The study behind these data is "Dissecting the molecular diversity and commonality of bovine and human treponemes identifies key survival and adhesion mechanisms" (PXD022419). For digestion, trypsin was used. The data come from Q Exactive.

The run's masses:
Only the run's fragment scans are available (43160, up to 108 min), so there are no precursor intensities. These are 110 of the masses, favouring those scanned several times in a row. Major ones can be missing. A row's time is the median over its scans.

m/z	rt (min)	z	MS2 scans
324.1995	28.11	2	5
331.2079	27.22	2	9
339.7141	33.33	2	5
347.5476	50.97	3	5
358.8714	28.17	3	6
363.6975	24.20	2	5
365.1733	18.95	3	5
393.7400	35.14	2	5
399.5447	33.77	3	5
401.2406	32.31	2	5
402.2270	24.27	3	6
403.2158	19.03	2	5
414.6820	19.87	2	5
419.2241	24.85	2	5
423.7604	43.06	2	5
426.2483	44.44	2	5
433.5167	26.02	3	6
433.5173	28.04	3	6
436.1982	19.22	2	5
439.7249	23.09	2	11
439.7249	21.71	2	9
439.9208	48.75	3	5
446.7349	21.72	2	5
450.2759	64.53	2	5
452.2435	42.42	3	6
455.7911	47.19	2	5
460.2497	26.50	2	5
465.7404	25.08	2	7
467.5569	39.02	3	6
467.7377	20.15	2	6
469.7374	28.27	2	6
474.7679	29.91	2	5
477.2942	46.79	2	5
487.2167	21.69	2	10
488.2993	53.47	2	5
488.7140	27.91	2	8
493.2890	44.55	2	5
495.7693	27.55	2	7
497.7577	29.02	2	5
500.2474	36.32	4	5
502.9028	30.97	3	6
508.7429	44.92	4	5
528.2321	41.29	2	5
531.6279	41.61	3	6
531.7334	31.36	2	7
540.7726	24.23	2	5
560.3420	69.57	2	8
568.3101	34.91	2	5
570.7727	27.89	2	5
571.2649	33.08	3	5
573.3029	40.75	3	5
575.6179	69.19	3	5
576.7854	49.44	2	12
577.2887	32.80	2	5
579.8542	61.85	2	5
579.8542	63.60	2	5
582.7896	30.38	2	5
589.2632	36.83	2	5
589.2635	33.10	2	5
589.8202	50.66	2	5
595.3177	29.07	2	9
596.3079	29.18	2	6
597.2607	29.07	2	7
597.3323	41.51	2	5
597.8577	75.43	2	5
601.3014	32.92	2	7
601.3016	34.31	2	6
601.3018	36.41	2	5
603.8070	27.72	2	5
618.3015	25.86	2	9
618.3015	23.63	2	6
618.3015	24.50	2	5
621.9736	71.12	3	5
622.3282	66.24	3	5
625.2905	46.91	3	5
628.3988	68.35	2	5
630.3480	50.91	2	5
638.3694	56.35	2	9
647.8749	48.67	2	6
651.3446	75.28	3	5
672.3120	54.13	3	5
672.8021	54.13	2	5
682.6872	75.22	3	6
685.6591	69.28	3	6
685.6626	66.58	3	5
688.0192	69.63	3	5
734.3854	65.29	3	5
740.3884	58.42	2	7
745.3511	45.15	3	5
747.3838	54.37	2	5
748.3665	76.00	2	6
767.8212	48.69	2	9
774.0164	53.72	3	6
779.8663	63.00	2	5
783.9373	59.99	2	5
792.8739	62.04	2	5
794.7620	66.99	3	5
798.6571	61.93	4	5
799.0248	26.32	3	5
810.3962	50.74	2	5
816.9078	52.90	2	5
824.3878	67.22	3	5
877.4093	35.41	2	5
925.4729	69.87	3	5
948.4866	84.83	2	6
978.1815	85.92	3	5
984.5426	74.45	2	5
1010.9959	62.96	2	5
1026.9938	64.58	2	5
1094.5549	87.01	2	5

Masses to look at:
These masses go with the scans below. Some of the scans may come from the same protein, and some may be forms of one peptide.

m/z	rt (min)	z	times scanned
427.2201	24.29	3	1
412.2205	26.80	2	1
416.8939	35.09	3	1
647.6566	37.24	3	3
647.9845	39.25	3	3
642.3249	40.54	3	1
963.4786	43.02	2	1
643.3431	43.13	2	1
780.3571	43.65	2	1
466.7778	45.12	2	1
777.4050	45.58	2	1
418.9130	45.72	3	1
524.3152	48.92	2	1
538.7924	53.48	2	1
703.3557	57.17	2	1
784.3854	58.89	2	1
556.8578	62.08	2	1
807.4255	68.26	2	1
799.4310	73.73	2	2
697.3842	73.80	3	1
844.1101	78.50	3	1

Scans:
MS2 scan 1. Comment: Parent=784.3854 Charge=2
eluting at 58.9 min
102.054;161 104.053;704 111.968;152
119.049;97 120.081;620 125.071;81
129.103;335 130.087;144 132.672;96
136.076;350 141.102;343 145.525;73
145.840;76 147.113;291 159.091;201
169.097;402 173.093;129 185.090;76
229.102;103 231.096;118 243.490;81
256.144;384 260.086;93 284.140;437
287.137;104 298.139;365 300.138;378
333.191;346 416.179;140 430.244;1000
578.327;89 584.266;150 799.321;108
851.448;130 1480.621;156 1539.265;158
Candidates, best first: {"MPAETANIYFPWK": 0.55}
Interpreted peaks:
ion	m/z
y1	147.113
y2	333.191
y3	430.244
b2	229.102
b3	300.138
y1-H2O	129.103
y1-NH3	130.087
int(PA-CO)	141.102
int(PA)	169.097
int(TA)	173.093
int(ET)	231.096
int(PW-CO)	256.144
int(PW)	284.140
int(TAN)	287.137
int(PAE)	298.139
int(ETAN)	416.179
int(PAETAN)	584.266
immonium E	102.054
immonium M	104.053
immonium F	120.081
immonium Y	136.076
immonium W	159.091

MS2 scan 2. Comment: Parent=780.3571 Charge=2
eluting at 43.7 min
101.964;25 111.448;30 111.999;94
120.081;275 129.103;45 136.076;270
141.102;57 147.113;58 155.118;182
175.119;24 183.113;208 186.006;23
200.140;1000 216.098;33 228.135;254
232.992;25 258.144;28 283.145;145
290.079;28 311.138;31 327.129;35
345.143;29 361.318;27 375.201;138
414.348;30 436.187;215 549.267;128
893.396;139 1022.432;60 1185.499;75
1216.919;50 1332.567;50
Candidates, best first: {"NIFYENTELC(cam)EK": 0.99}
Interpreted peaks:
ion	m/z
y1	147.113
y3	436.187
y4	549.267
y7	893.396
y8	1022.432
y9	1185.499
y10	1332.567
b2	228.135
b3	375.201
y1-H2O	129.103
y2-H2O	258.144
a2	200.140
int(NT)	216.098
int(FY-CO)	283.145
int(C(cam)E)	290.079
int(FY)	311.138
immonium F	120.081
immonium Y	136.076

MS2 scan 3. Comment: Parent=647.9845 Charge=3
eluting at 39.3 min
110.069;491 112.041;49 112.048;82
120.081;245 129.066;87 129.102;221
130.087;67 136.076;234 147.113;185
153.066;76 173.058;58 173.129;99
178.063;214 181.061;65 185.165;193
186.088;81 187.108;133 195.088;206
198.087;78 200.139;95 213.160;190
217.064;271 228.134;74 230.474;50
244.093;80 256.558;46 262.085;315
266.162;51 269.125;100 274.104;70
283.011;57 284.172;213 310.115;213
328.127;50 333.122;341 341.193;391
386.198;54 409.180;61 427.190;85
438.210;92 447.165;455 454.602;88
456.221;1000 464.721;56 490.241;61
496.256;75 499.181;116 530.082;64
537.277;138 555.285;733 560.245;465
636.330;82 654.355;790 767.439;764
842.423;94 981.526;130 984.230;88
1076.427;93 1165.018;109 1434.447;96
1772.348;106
Candidates, best first: {"M(ox)NANIGTDGADVLVVN(deam)GHK": 0.99}
Interpreted peaks:
ion	m/z
y1	147.113
y2	284.172
y3	341.193
y4	456.221
y5	555.285
y6	654.355
y7	767.439
y9	981.526
y16(3+)	537.277
b2	262.085
b3	333.122
b4	447.165
b5	560.245
b11	1076.427
y1-H2O	129.102
y1-NH3	130.087
y2-H2O	266.162
y4-H2O	438.210
b2-CH4SO	198.087
b3-CH4SO	269.125
int(GA)	129.066
int(VL-CO)	185.165
int(NA)	186.088
int(GH)	195.088
int(NI-CO)	200.139
int(VL)	213.160
int(NI)	228.134
int(DGA)	244.093
int(GTD)	274.104
int(N(deam)GH)	310.115
int(VN(deam)GH)	409.180
immonium H	110.069

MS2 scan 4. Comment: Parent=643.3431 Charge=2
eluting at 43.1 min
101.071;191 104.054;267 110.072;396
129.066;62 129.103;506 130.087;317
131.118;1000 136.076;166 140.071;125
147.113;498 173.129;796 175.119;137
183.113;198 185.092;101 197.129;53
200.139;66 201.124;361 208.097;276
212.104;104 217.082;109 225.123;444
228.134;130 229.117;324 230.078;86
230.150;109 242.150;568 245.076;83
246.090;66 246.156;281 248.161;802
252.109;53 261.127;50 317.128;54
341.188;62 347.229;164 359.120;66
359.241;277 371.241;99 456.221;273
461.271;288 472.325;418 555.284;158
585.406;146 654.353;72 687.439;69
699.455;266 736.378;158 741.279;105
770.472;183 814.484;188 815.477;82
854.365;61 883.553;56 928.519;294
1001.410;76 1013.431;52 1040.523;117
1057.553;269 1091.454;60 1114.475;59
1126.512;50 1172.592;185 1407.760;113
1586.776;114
Candidates, best first: {"LDENDNILIAR": 0.99}
Interpreted peaks:
ion	m/z
y1	175.119
y2	246.156
y3	359.241
y4	472.325
y5	585.406
y6	699.455
y7	814.484
y8	928.519
y9	1057.553
y10	1172.592
b2	229.117
b9	1040.523
a2	201.124
int(DEN)	359.120

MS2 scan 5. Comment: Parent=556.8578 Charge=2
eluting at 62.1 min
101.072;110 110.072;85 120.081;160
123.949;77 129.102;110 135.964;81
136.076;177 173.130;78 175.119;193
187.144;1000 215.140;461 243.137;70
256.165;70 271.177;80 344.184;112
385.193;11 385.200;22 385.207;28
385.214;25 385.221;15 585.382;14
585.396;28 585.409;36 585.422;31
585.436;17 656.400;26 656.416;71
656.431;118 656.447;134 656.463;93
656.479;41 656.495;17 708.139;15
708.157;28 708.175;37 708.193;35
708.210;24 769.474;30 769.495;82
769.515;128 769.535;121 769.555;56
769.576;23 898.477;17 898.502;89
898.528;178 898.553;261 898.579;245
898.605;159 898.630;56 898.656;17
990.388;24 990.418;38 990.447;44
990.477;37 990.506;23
Candidates, best first: {"TLEIAAILIR": 0.99}
Interpreted peaks:
ion	m/z
y1	175.119
y5	585.409
y6	656.447
y7	769.535
y8	898.579
b2	215.140
b3	344.184
y2-NH3	271.177
a2	187.144
int(IAA)	256.165
int(EIAA)	385.207

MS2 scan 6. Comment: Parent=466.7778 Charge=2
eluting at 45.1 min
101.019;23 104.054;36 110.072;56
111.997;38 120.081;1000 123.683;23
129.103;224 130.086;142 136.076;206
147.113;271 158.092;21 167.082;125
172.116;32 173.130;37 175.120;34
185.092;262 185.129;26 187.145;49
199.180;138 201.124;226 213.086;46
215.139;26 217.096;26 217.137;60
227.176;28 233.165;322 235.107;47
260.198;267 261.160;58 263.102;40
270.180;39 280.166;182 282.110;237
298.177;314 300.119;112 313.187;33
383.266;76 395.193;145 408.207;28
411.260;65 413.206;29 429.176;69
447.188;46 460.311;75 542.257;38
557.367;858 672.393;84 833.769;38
Candidates, best first: {"IFDPSIIK": 0.98}
Interpreted peaks:
ion	m/z
y1	147.113
y2	260.198
y4	460.311
y5	557.367
y6	672.393
b2	261.160
y1-H2O	129.103
y1-NH3	130.086
y5-H2O(2+)	270.180
b5-H2O	542.257
a2	233.165
int(PS-H2O)	167.082
int(SI-CO)	173.130
int(PS)	185.092
int(II-CO)	199.180
int(SI)	201.124
int(DP)	213.086
int(II)	227.176
int(FD-CO)	235.107
int(FD)	263.102
int(PSI-H2O)	280.166
int(DPS-H2O)	282.110
int(PSI)	298.177
int(DPS)	300.119
int(PSII)	411.260
int(DPSI)	413.206
int(FDPS)	447.188
immonium F	120.081

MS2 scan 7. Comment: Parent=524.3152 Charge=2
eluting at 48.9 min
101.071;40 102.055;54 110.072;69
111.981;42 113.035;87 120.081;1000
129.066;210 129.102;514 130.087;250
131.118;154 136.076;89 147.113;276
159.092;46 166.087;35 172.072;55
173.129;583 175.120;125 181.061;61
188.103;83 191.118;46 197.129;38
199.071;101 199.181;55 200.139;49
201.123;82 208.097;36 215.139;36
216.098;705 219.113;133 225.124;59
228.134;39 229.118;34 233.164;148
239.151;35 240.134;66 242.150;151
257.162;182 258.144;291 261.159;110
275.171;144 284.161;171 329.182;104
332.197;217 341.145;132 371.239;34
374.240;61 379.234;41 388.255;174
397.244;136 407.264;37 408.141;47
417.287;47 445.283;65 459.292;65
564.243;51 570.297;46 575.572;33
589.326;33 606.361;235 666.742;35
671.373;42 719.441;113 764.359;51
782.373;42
Candidates, best first: {"TNLIFALQK": 0.99}
Interpreted peaks:
ion	m/z
y1	147.113
y2	275.171
y3	388.255
y4	459.292
y5	606.361
y6	719.441
b2	216.098
b3	329.182
y1-H2O	129.102
y1-NH3	130.087
y2-H2O	257.162
y2-NH3	258.144
b2-NH3	199.071
a2	188.103
int(FA-CO)	191.118
int(NL-CO)	200.139
int(FA)	219.113
int(NL)	228.134
int(IF-CO)	233.164
int(LQ)	242.150
int(IF)	261.159
int(IFA)	332.197
int(LIFA)	445.283
immonium Q	101.071
immonium F	120.081

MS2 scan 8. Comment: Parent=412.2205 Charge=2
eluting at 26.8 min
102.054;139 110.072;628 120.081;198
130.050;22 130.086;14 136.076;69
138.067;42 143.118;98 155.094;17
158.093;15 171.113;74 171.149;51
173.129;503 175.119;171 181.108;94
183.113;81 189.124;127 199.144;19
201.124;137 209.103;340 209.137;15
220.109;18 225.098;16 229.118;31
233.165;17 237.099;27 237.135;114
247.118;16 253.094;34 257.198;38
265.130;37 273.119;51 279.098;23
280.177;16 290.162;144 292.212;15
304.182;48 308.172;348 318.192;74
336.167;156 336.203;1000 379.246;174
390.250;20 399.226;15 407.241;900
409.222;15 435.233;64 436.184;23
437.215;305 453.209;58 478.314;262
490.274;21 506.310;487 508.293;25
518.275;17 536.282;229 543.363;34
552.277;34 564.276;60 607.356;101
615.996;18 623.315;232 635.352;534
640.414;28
Candidates, best first: {"SLAVYDR": 0.65}
Interpreted peaks:
ion	m/z
y1	175.119
y3	453.209
y4	552.277
y5	623.315
b2	201.124
y1-NH3	158.093
y2-NH3	273.119
y3-NH3	436.184
b2-H2O	183.113
a2	173.129
immonium Y	136.076

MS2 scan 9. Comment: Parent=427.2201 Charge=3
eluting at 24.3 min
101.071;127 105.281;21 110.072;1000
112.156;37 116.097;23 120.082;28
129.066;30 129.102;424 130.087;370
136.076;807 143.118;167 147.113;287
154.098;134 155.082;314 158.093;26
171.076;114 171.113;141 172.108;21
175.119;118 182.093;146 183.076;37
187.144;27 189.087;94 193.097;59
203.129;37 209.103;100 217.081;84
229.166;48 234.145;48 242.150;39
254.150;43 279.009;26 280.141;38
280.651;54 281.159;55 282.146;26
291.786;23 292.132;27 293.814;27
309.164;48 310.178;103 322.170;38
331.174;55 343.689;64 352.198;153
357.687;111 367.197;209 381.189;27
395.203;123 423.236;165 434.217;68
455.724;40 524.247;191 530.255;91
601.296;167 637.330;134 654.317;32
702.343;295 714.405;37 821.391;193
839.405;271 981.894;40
Candidates, best first: {"QAVAAHTAYGYK": 0.99}
Interpreted peaks:
ion	m/z
y1	147.113
y2	310.178
y3	367.197
y4	530.255
y5	601.296
y6	702.343
y7	839.405
y8(2+)	455.724
y1-H2O	129.102
y1-NH3	130.087
y7-H2O	821.391
b2-H2O	182.093
b2-NH3	183.076
b3-H2O	281.159
b3-NH3	282.146
b4-H2O	352.198
b5-H2O	423.236
b6-H2O(2+)	280.651
b7-H2O(2+)	331.174
a1	101.071
a2	172.108
int(AV-CO)	143.118
int(AV)	171.113
int(AH)	209.103
int(AVA)	242.150
int(AAH)	280.141
int(AAHT)	381.189
immonium H	110.072
immonium Y	136.076

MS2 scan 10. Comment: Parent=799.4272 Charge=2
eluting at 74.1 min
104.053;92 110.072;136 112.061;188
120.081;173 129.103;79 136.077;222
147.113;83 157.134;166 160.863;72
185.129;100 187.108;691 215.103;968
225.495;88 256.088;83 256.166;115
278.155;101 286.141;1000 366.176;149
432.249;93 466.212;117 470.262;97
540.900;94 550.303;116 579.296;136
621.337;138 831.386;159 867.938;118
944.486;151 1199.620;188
Candidates, best first: {"DVAIAAILHDIGMMK": 0.99}
Interpreted peaks:
ion	m/z
y1	147.113
y2	278.155
y4	466.212
y5	579.296
y7	831.386
y8	944.486
y11	1199.620
b2	215.103
b3	286.141
b5	470.262
y1-H2O	129.103
a2	187.108
int(AI-CO)	157.134
int(AI)	185.129
int(AIA)	256.166
int(LHD)	366.176
immonium M	104.053
immonium H	110.072

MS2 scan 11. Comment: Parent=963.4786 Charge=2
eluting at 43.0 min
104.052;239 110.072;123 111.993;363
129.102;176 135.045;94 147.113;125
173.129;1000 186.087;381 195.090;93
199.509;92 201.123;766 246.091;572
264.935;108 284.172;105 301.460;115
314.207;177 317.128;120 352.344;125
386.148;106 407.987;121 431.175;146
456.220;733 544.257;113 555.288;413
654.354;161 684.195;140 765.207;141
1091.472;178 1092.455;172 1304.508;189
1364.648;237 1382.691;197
Against scan 3, this peptide measures about 15.99 Da lighter. The peaks in common include that scan's y1, y2, y4, y5 and y6. Shifted by that mass: scan 3's b2 to 246.091, b3 to 317.128, b4 to 431.175, b5 to 544.257.
Candidates, best first: {"MNANIGTDGADVLVVN(deam)GHK": 0.90}
Interpreted peaks:
ion	m/z
y1	147.113
y2	284.172
y4	456.220
y5	555.288
y6	654.354
y14	1382.691
b2	246.091
b3	317.128
b4	431.175
b5	544.257
y1-H2O	129.102
immonium M	104.052
immonium H	110.072

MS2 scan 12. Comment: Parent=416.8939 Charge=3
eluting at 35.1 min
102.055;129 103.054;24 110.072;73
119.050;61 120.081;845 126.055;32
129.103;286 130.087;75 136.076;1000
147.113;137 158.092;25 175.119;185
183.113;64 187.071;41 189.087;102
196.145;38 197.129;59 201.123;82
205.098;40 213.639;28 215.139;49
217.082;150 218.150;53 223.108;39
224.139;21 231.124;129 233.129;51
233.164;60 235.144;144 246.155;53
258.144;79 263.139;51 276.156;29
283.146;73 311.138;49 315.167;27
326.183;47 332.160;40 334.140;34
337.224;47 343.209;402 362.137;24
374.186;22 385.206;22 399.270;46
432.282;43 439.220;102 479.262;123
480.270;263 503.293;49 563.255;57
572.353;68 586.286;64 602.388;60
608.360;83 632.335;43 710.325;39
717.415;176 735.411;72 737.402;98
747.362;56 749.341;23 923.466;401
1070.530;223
Candidates, best first: none found
Some peaks fit a peptide that may have been co-isolated: VYSEIFGEEKHPAR/4 at m/z 416.21, with y1 175.119, y2 246.155, b2 263.139, y3 343.209, y4 480.270, y5 608.360, y6 737.402, y8 923.466

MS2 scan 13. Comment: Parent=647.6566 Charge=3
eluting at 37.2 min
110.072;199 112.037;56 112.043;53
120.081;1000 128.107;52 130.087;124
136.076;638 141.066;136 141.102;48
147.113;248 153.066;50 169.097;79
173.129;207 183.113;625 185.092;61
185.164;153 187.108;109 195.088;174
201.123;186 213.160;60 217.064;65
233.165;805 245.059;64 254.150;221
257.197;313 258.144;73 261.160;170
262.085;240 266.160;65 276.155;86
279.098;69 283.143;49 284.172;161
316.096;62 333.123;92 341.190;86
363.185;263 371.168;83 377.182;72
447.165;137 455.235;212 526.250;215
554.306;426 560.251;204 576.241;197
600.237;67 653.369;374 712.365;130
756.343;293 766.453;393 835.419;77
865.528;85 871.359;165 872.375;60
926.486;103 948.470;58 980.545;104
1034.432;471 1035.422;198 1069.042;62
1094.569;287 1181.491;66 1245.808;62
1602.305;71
Against scan 3, the neutral mass is about 0.98 Da lighter. Recurring here: scan 3's b2, b3, b4, b5, y1, y2 and y3. Shifted by that mass: scan 3's y4 to 455.235, y5 to 554.306, y6 to 653.369, y7 to 766.453, y9 to 980.545.
Candidates, best first: {"M(ox)NANIGTDGADVLVVNGHK": 0.99}
Interpreted peaks:
ion	m/z
y1	147.113
y2	284.172
y3	341.190
y4	455.235
y5	554.306
y6	653.369
y7	766.453
y8	865.528
y9	980.545
b2	262.085
b3	333.123
b4	447.165
b5	560.251
y1-NH3	130.087
y2-H2O	266.160
b2-NH3	245.059
b3-NH3	316.096
b6-NH3	600.237
immonium H	110.072
Another precursor seems to contribute: IFYDTEYSEK/2 at m/z 647.80, with b2 261.160, y2 276.155, y3 363.185, y4 526.250, y6 756.343, y8 1034.432, y9 1181.491

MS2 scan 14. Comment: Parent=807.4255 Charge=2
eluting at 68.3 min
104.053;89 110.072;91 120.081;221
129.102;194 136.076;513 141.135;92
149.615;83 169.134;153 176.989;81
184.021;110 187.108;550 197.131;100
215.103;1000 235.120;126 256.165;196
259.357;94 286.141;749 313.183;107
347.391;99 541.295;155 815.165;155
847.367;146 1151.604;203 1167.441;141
Candidates, best first: {"DVAIAAILHDIGM(ox)MK": 0.45, "DVAIAAILHDIGMM(ox)K": 0.45}
Interpreted peaks under the best match:
ion	m/z
y7	847.367
b2	215.103
b3	286.141
b6	541.295
y1-H2O	129.102
a2	187.108
int(AIA)	256.165
immonium M	104.053
immonium H	110.072

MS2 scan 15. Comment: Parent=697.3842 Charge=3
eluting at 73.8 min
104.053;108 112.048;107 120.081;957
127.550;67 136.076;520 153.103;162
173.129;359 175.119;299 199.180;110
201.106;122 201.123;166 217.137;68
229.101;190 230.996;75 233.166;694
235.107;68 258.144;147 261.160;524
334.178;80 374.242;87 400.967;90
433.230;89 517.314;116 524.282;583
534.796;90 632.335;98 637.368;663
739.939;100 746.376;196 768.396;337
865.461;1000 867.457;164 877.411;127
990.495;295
Candidates, best first: {"SIGIYPIGSLVLMNDASLAR": 0.90}
Interpreted peaks:
ion	m/z
y1	175.119
y5	517.314
y6	632.335
y7	746.376
y8	877.411
y9	990.495
b2	201.123
b3	258.144
a2	173.129
int(GIY)	334.178
immonium M	104.053
immonium Y	136.076
Another precursor seems to contribute: FLLLDAYSEGNPMITTFR/3 at m/z 696.69, with b2 261.160, b3 374.242, y4 524.282, y5 637.368, y7 865.461

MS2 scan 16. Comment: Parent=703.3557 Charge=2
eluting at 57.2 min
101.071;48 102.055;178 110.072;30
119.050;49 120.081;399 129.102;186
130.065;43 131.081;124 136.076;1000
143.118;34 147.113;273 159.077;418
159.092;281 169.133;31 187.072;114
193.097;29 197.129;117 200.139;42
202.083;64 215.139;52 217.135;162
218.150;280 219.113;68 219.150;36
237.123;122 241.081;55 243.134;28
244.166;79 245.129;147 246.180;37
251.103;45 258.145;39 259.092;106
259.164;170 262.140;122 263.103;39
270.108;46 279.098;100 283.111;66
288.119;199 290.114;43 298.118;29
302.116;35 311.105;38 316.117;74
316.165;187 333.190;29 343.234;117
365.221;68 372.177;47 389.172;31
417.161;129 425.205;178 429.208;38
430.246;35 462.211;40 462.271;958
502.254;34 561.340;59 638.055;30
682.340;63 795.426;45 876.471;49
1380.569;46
Candidates, best first: {"TGEEIEWVPFAK": 0.99}
Interpreted peaks:
ion	m/z
y1	147.113
y2	218.150
y3	365.221
y4	462.271
y5	561.340
y7	876.471
b2	159.077
b3	288.119
b4	417.161
y1-H2O	129.102
y2-H2O	200.139
b3-H2O	270.108
a2	131.081
int(VP-CO)	169.133
int(GE)	187.072
int(VP)	197.129
int(EI-CO)	215.139
int(PF-CO)	217.135
int(FA)	219.113
int(EE-H2O)	241.081
int(EI)	243.134
int(PF)	245.129
int(EE)	259.092
int(GEE)	316.117
int(PFA)	316.165
int(EEI)	372.177
immonium E	102.055
immonium F	120.081
immonium W	159.092

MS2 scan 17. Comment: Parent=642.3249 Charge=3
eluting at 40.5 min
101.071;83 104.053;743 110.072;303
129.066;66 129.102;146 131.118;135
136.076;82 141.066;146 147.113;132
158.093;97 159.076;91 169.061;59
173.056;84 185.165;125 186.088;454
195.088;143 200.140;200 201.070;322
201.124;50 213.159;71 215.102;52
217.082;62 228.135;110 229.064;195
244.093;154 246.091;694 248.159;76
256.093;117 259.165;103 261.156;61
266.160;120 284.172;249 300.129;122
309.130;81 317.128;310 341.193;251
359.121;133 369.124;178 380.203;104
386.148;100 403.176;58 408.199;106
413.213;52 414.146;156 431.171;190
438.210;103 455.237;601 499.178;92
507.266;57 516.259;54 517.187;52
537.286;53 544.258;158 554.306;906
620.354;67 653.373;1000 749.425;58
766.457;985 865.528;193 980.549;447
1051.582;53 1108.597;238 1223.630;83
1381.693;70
Compared with scan 11, the neutral mass is about 0.99 Da lighter. The peaks in common include that scan's b2, b3, b4, b5, y1 and y2. Moved by the same mass: that scan's y4 to 455.237, y5 to 554.306, y6 to 653.373.
Candidates, best first: {"MNANIGTDGADVLVVNGHK": 0.99}
Interpreted peaks:
ion	m/z
y1	147.113
y2	284.172
y3	341.193
y4	455.237
y5	554.306
y6	653.373
y7	766.457
y8	865.528
y9	980.549
y10	1051.582
y12	1223.630
b2	246.091
b3	317.128
b4	431.171
b5	544.258
y1-H2O	129.102
y2-H2O	266.160
y4-NH3	438.210
y7-NH3	749.425
b2-NH3	229.064
b4-NH3	414.146
a4	403.176
a5	516.259
int(GA-CO)	101.071
int(GA)	129.066
int(GT-H2O)	141.066
int(NA-CO)	158.093
int(GT)	159.076
int(DG)	173.056
int(VL-CO)	185.165
int(NA)	186.088
int(GH)	195.088
int(NI-CO)	200.140
int(VL)	213.159
int(DV)	215.102
int(TD)	217.082
int(NI)	228.135
int(DGA)	244.093
int(NAN)	300.129
int(NGH)	309.130
int(DGAD)	359.121
int(VNGH)	408.199
int(NANI)	413.213
immonium M	104.053
immonium H	110.072

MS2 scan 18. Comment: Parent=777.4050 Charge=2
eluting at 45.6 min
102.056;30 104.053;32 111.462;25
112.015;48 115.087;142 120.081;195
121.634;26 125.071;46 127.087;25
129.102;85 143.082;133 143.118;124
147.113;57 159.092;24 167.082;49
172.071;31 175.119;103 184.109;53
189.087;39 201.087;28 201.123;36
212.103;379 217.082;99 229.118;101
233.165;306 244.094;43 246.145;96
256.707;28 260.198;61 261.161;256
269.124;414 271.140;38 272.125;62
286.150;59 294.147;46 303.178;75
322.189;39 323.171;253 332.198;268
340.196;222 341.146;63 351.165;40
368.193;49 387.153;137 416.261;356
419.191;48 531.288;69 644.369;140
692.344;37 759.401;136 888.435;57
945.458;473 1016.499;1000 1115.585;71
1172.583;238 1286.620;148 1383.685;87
Candidates, best first: {"GIPNGVAGEDIDLGAR": 0.99}
Interpreted peaks:
ion	m/z
y1	175.119
y3	303.178
y4	416.261
y5	531.288
y6	644.369
y7	759.401
y8	888.435
y9	945.458
y10	1016.499
y11	1115.585
y12	1172.583
y13	1286.620
y14	1383.685
y14(2+)	692.344
y3-NH3	286.150
a2	143.118
int(NG)	172.071
int(PN-CO)	184.109
int(DI-CO)	201.123
int(PN)	212.103
int(DI)	229.118
int(PNG)	269.124
int(NGV)	271.140
int(PNGV)	368.193
immonium E	102.056

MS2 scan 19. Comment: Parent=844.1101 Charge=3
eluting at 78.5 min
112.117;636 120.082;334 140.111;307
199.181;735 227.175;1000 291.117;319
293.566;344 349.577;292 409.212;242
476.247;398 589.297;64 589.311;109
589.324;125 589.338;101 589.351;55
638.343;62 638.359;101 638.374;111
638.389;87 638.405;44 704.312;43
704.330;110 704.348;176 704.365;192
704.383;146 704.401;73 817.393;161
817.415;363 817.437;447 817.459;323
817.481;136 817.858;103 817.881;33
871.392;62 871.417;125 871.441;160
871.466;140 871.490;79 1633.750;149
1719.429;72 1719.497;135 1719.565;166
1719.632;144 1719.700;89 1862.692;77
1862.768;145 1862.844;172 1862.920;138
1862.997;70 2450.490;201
Candidates, best first: {"ILIDETGELLADTDTIIDLSQNK": 0.90}
Interpreted peaks:
ion	m/z
y4	476.247
y5	589.324
y6	704.365
y7	817.437
b2	227.175
b8	871.441
a2	199.181

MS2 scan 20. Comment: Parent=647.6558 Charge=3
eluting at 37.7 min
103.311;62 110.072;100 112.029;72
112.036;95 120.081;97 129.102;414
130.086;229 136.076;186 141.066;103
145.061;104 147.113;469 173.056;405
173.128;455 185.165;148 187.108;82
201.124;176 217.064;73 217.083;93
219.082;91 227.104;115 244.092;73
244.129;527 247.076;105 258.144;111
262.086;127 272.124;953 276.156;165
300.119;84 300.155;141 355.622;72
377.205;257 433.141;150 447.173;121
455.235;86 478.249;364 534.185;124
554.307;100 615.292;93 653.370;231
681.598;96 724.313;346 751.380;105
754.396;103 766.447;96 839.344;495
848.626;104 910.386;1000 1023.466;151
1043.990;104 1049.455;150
The same precursor as scan 13. Recurring here: that scan's b2, b4, y1, y4, y5, y6 and y7.
Candidates, best first: {"M(ox)NANIGTDGADVLVVNGHK": 0.90}
Interpreted peaks:
ion	m/z
y1	147.113
y4	455.235
y5	554.307
y6	653.370
y7	766.447
b2	262.086
b4	447.173
y1-H2O	129.102
y1-NH3	130.086
immonium H	110.072
Another precursor seems to contribute: DGVIADMDTTEK/2 at m/z 647.80, with b2 173.056, b3 272.124, y2 276.156, y3 377.205, y4 478.249, y7 839.344, y8 910.386, y9 1023.466

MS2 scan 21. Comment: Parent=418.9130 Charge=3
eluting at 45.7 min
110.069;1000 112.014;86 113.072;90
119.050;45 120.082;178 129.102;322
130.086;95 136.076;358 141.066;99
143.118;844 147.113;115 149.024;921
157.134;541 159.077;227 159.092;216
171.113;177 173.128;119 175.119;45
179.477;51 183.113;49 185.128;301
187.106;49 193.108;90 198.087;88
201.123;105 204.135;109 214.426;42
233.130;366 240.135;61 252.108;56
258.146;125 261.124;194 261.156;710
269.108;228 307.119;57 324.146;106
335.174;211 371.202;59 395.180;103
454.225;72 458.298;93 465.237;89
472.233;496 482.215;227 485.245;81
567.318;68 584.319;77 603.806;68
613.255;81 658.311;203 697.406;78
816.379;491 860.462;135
Candidates, best first: {"ALIPYLVNHSK": 0.99}
Interpreted peaks:
ion	m/z
y1	147.113
y3	371.202
y4	485.245
y5	584.319
y6	697.406
y7	860.462
b2	185.128
y1-H2O	129.102
y1-NH3	130.086
a2	157.134
immonium H	110.069
immonium Y	136.076
Another precursor seems to contribute: ASGILSAWHMGK/3 at m/z 419.89, with b2 159.077, y2 204.135, y3 335.174, y4 472.233, y5 658.311, y7 816.379

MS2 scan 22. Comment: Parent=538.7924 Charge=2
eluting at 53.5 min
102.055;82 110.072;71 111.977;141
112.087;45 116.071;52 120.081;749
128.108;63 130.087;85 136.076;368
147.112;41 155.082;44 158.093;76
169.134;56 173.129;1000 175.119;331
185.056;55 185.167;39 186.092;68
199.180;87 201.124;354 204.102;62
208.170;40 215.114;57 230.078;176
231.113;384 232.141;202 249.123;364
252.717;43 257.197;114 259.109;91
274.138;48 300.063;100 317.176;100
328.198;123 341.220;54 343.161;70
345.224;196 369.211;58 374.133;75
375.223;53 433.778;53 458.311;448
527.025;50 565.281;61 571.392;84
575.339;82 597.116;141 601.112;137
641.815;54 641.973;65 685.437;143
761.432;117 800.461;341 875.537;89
Candidates, best first: {"EFDNLLLGR": 0.99}
Interpreted peaks:
ion	m/z
y1	175.119
y2	232.141
y3	345.224
y4	458.311
y5	571.392
y6	685.437
y7	800.461
y1-NH3	158.093
y2-NH3	215.114
y3-NH3	328.198
b2-H2O	259.109
b3-H2O	374.133
a1	102.055
a2	249.123
int(DN)	230.078
int(NLL)	341.220
int(DNL)	343.161
immonium R-NH3	112.087
immonium F	120.081

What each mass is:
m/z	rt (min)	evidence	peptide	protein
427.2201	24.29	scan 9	QAVAAHTAYGYK	HD-GYP domain-containing protein (S5ZU33)
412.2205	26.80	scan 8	SLAVYDR (uncertain)	Uncharacterized protein (S6A2X2), if the peptide is right
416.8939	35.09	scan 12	unlabelled	-
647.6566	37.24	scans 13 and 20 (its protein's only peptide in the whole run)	M(ox)NANIGTDGADVLVVNGHK	gap (rests on one peptide)
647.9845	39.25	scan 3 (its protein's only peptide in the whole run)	M(ox)NANIGTDGADVLVVN(deam)GHK	gap (rests on one peptide)
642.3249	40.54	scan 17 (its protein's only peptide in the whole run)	MNANIGTDGADVLVVNGHK	gap (rests on one peptide)
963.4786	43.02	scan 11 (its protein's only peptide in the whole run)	MNANIGTDGADVLVVN(deam)GHK	gap (rests on one peptide)
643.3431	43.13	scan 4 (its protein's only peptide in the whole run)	LDENDNILIAR	PrsW family intramembrane metalloprotease (S6A4X7) (rests on one peptide)
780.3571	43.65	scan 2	NIFYENTELC(cam)EK	Uncharacterized protein (S6A2X2)
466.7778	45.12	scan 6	IFDPSIIK	HD-GYP domain-containing protein (S5ZU33)
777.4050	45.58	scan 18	GIPNGVAGEDIDLGAR	HD-GYP domain-containing protein (S5ZU33)
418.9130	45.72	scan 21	ALIPYLVNHSK	Uncharacterized protein (S6A2X2)
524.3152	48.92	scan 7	TNLIFALQK	Uncharacterized protein (S6A2X2)
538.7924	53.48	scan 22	EFDNLLLGR	FAD-binding protein (S5ZM11)
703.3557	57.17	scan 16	TGEEIEWVPFAK	FAD-binding protein (S5ZM11)
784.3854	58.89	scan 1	MPAETANIYFPWK (uncertain)	Uncharacterized protein (S6A2X2), if the peptide is right
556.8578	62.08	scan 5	TLEIAAILIR	Uncharacterized protein (S6A2X2)
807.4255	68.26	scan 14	DVAIAAILHDIGM(ox)MK (site uncertain)	HD-GYP domain-containing protein (S5ZU33)
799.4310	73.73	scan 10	DVAIAAILHDIGMMK	HD-GYP domain-containing protein (S5ZU33)
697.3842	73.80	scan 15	SIGIYPIGSLVLMNDASLAR	HD-GYP domain-containing protein (S5ZU33)
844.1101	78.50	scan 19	ILIDETGELLADTDTIIDLSQNK	HD-GYP domain-containing protein (S5ZU33)

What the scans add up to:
- Scans 2, 5, 7 and 21: 4 peptides of Uncharacterized protein (TPE_0545, S6A2X2, Treponema pedis). These scans cover residues 313-332, 366-377 and 404-413 of its 641 residues. Scans 1 and 8 may belong here too.
- Scans 6, 9, 10, 14, 15, 18 and 19: 6 peptides of HD-GYP domain-containing protein (TPE_1180, S5ZU33, Treponema pedis). These scans cover residues 234-248, 266-277, 304-319, 356-363, 368-387 and 403-425 of its 441 residues.
- Scans 16 and 22: 2 peptides of FAD-binding protein (TPE_1116, S5ZM11, Treponema pedis). These scans cover residues 141-152 and 227-235 of its 281 residues.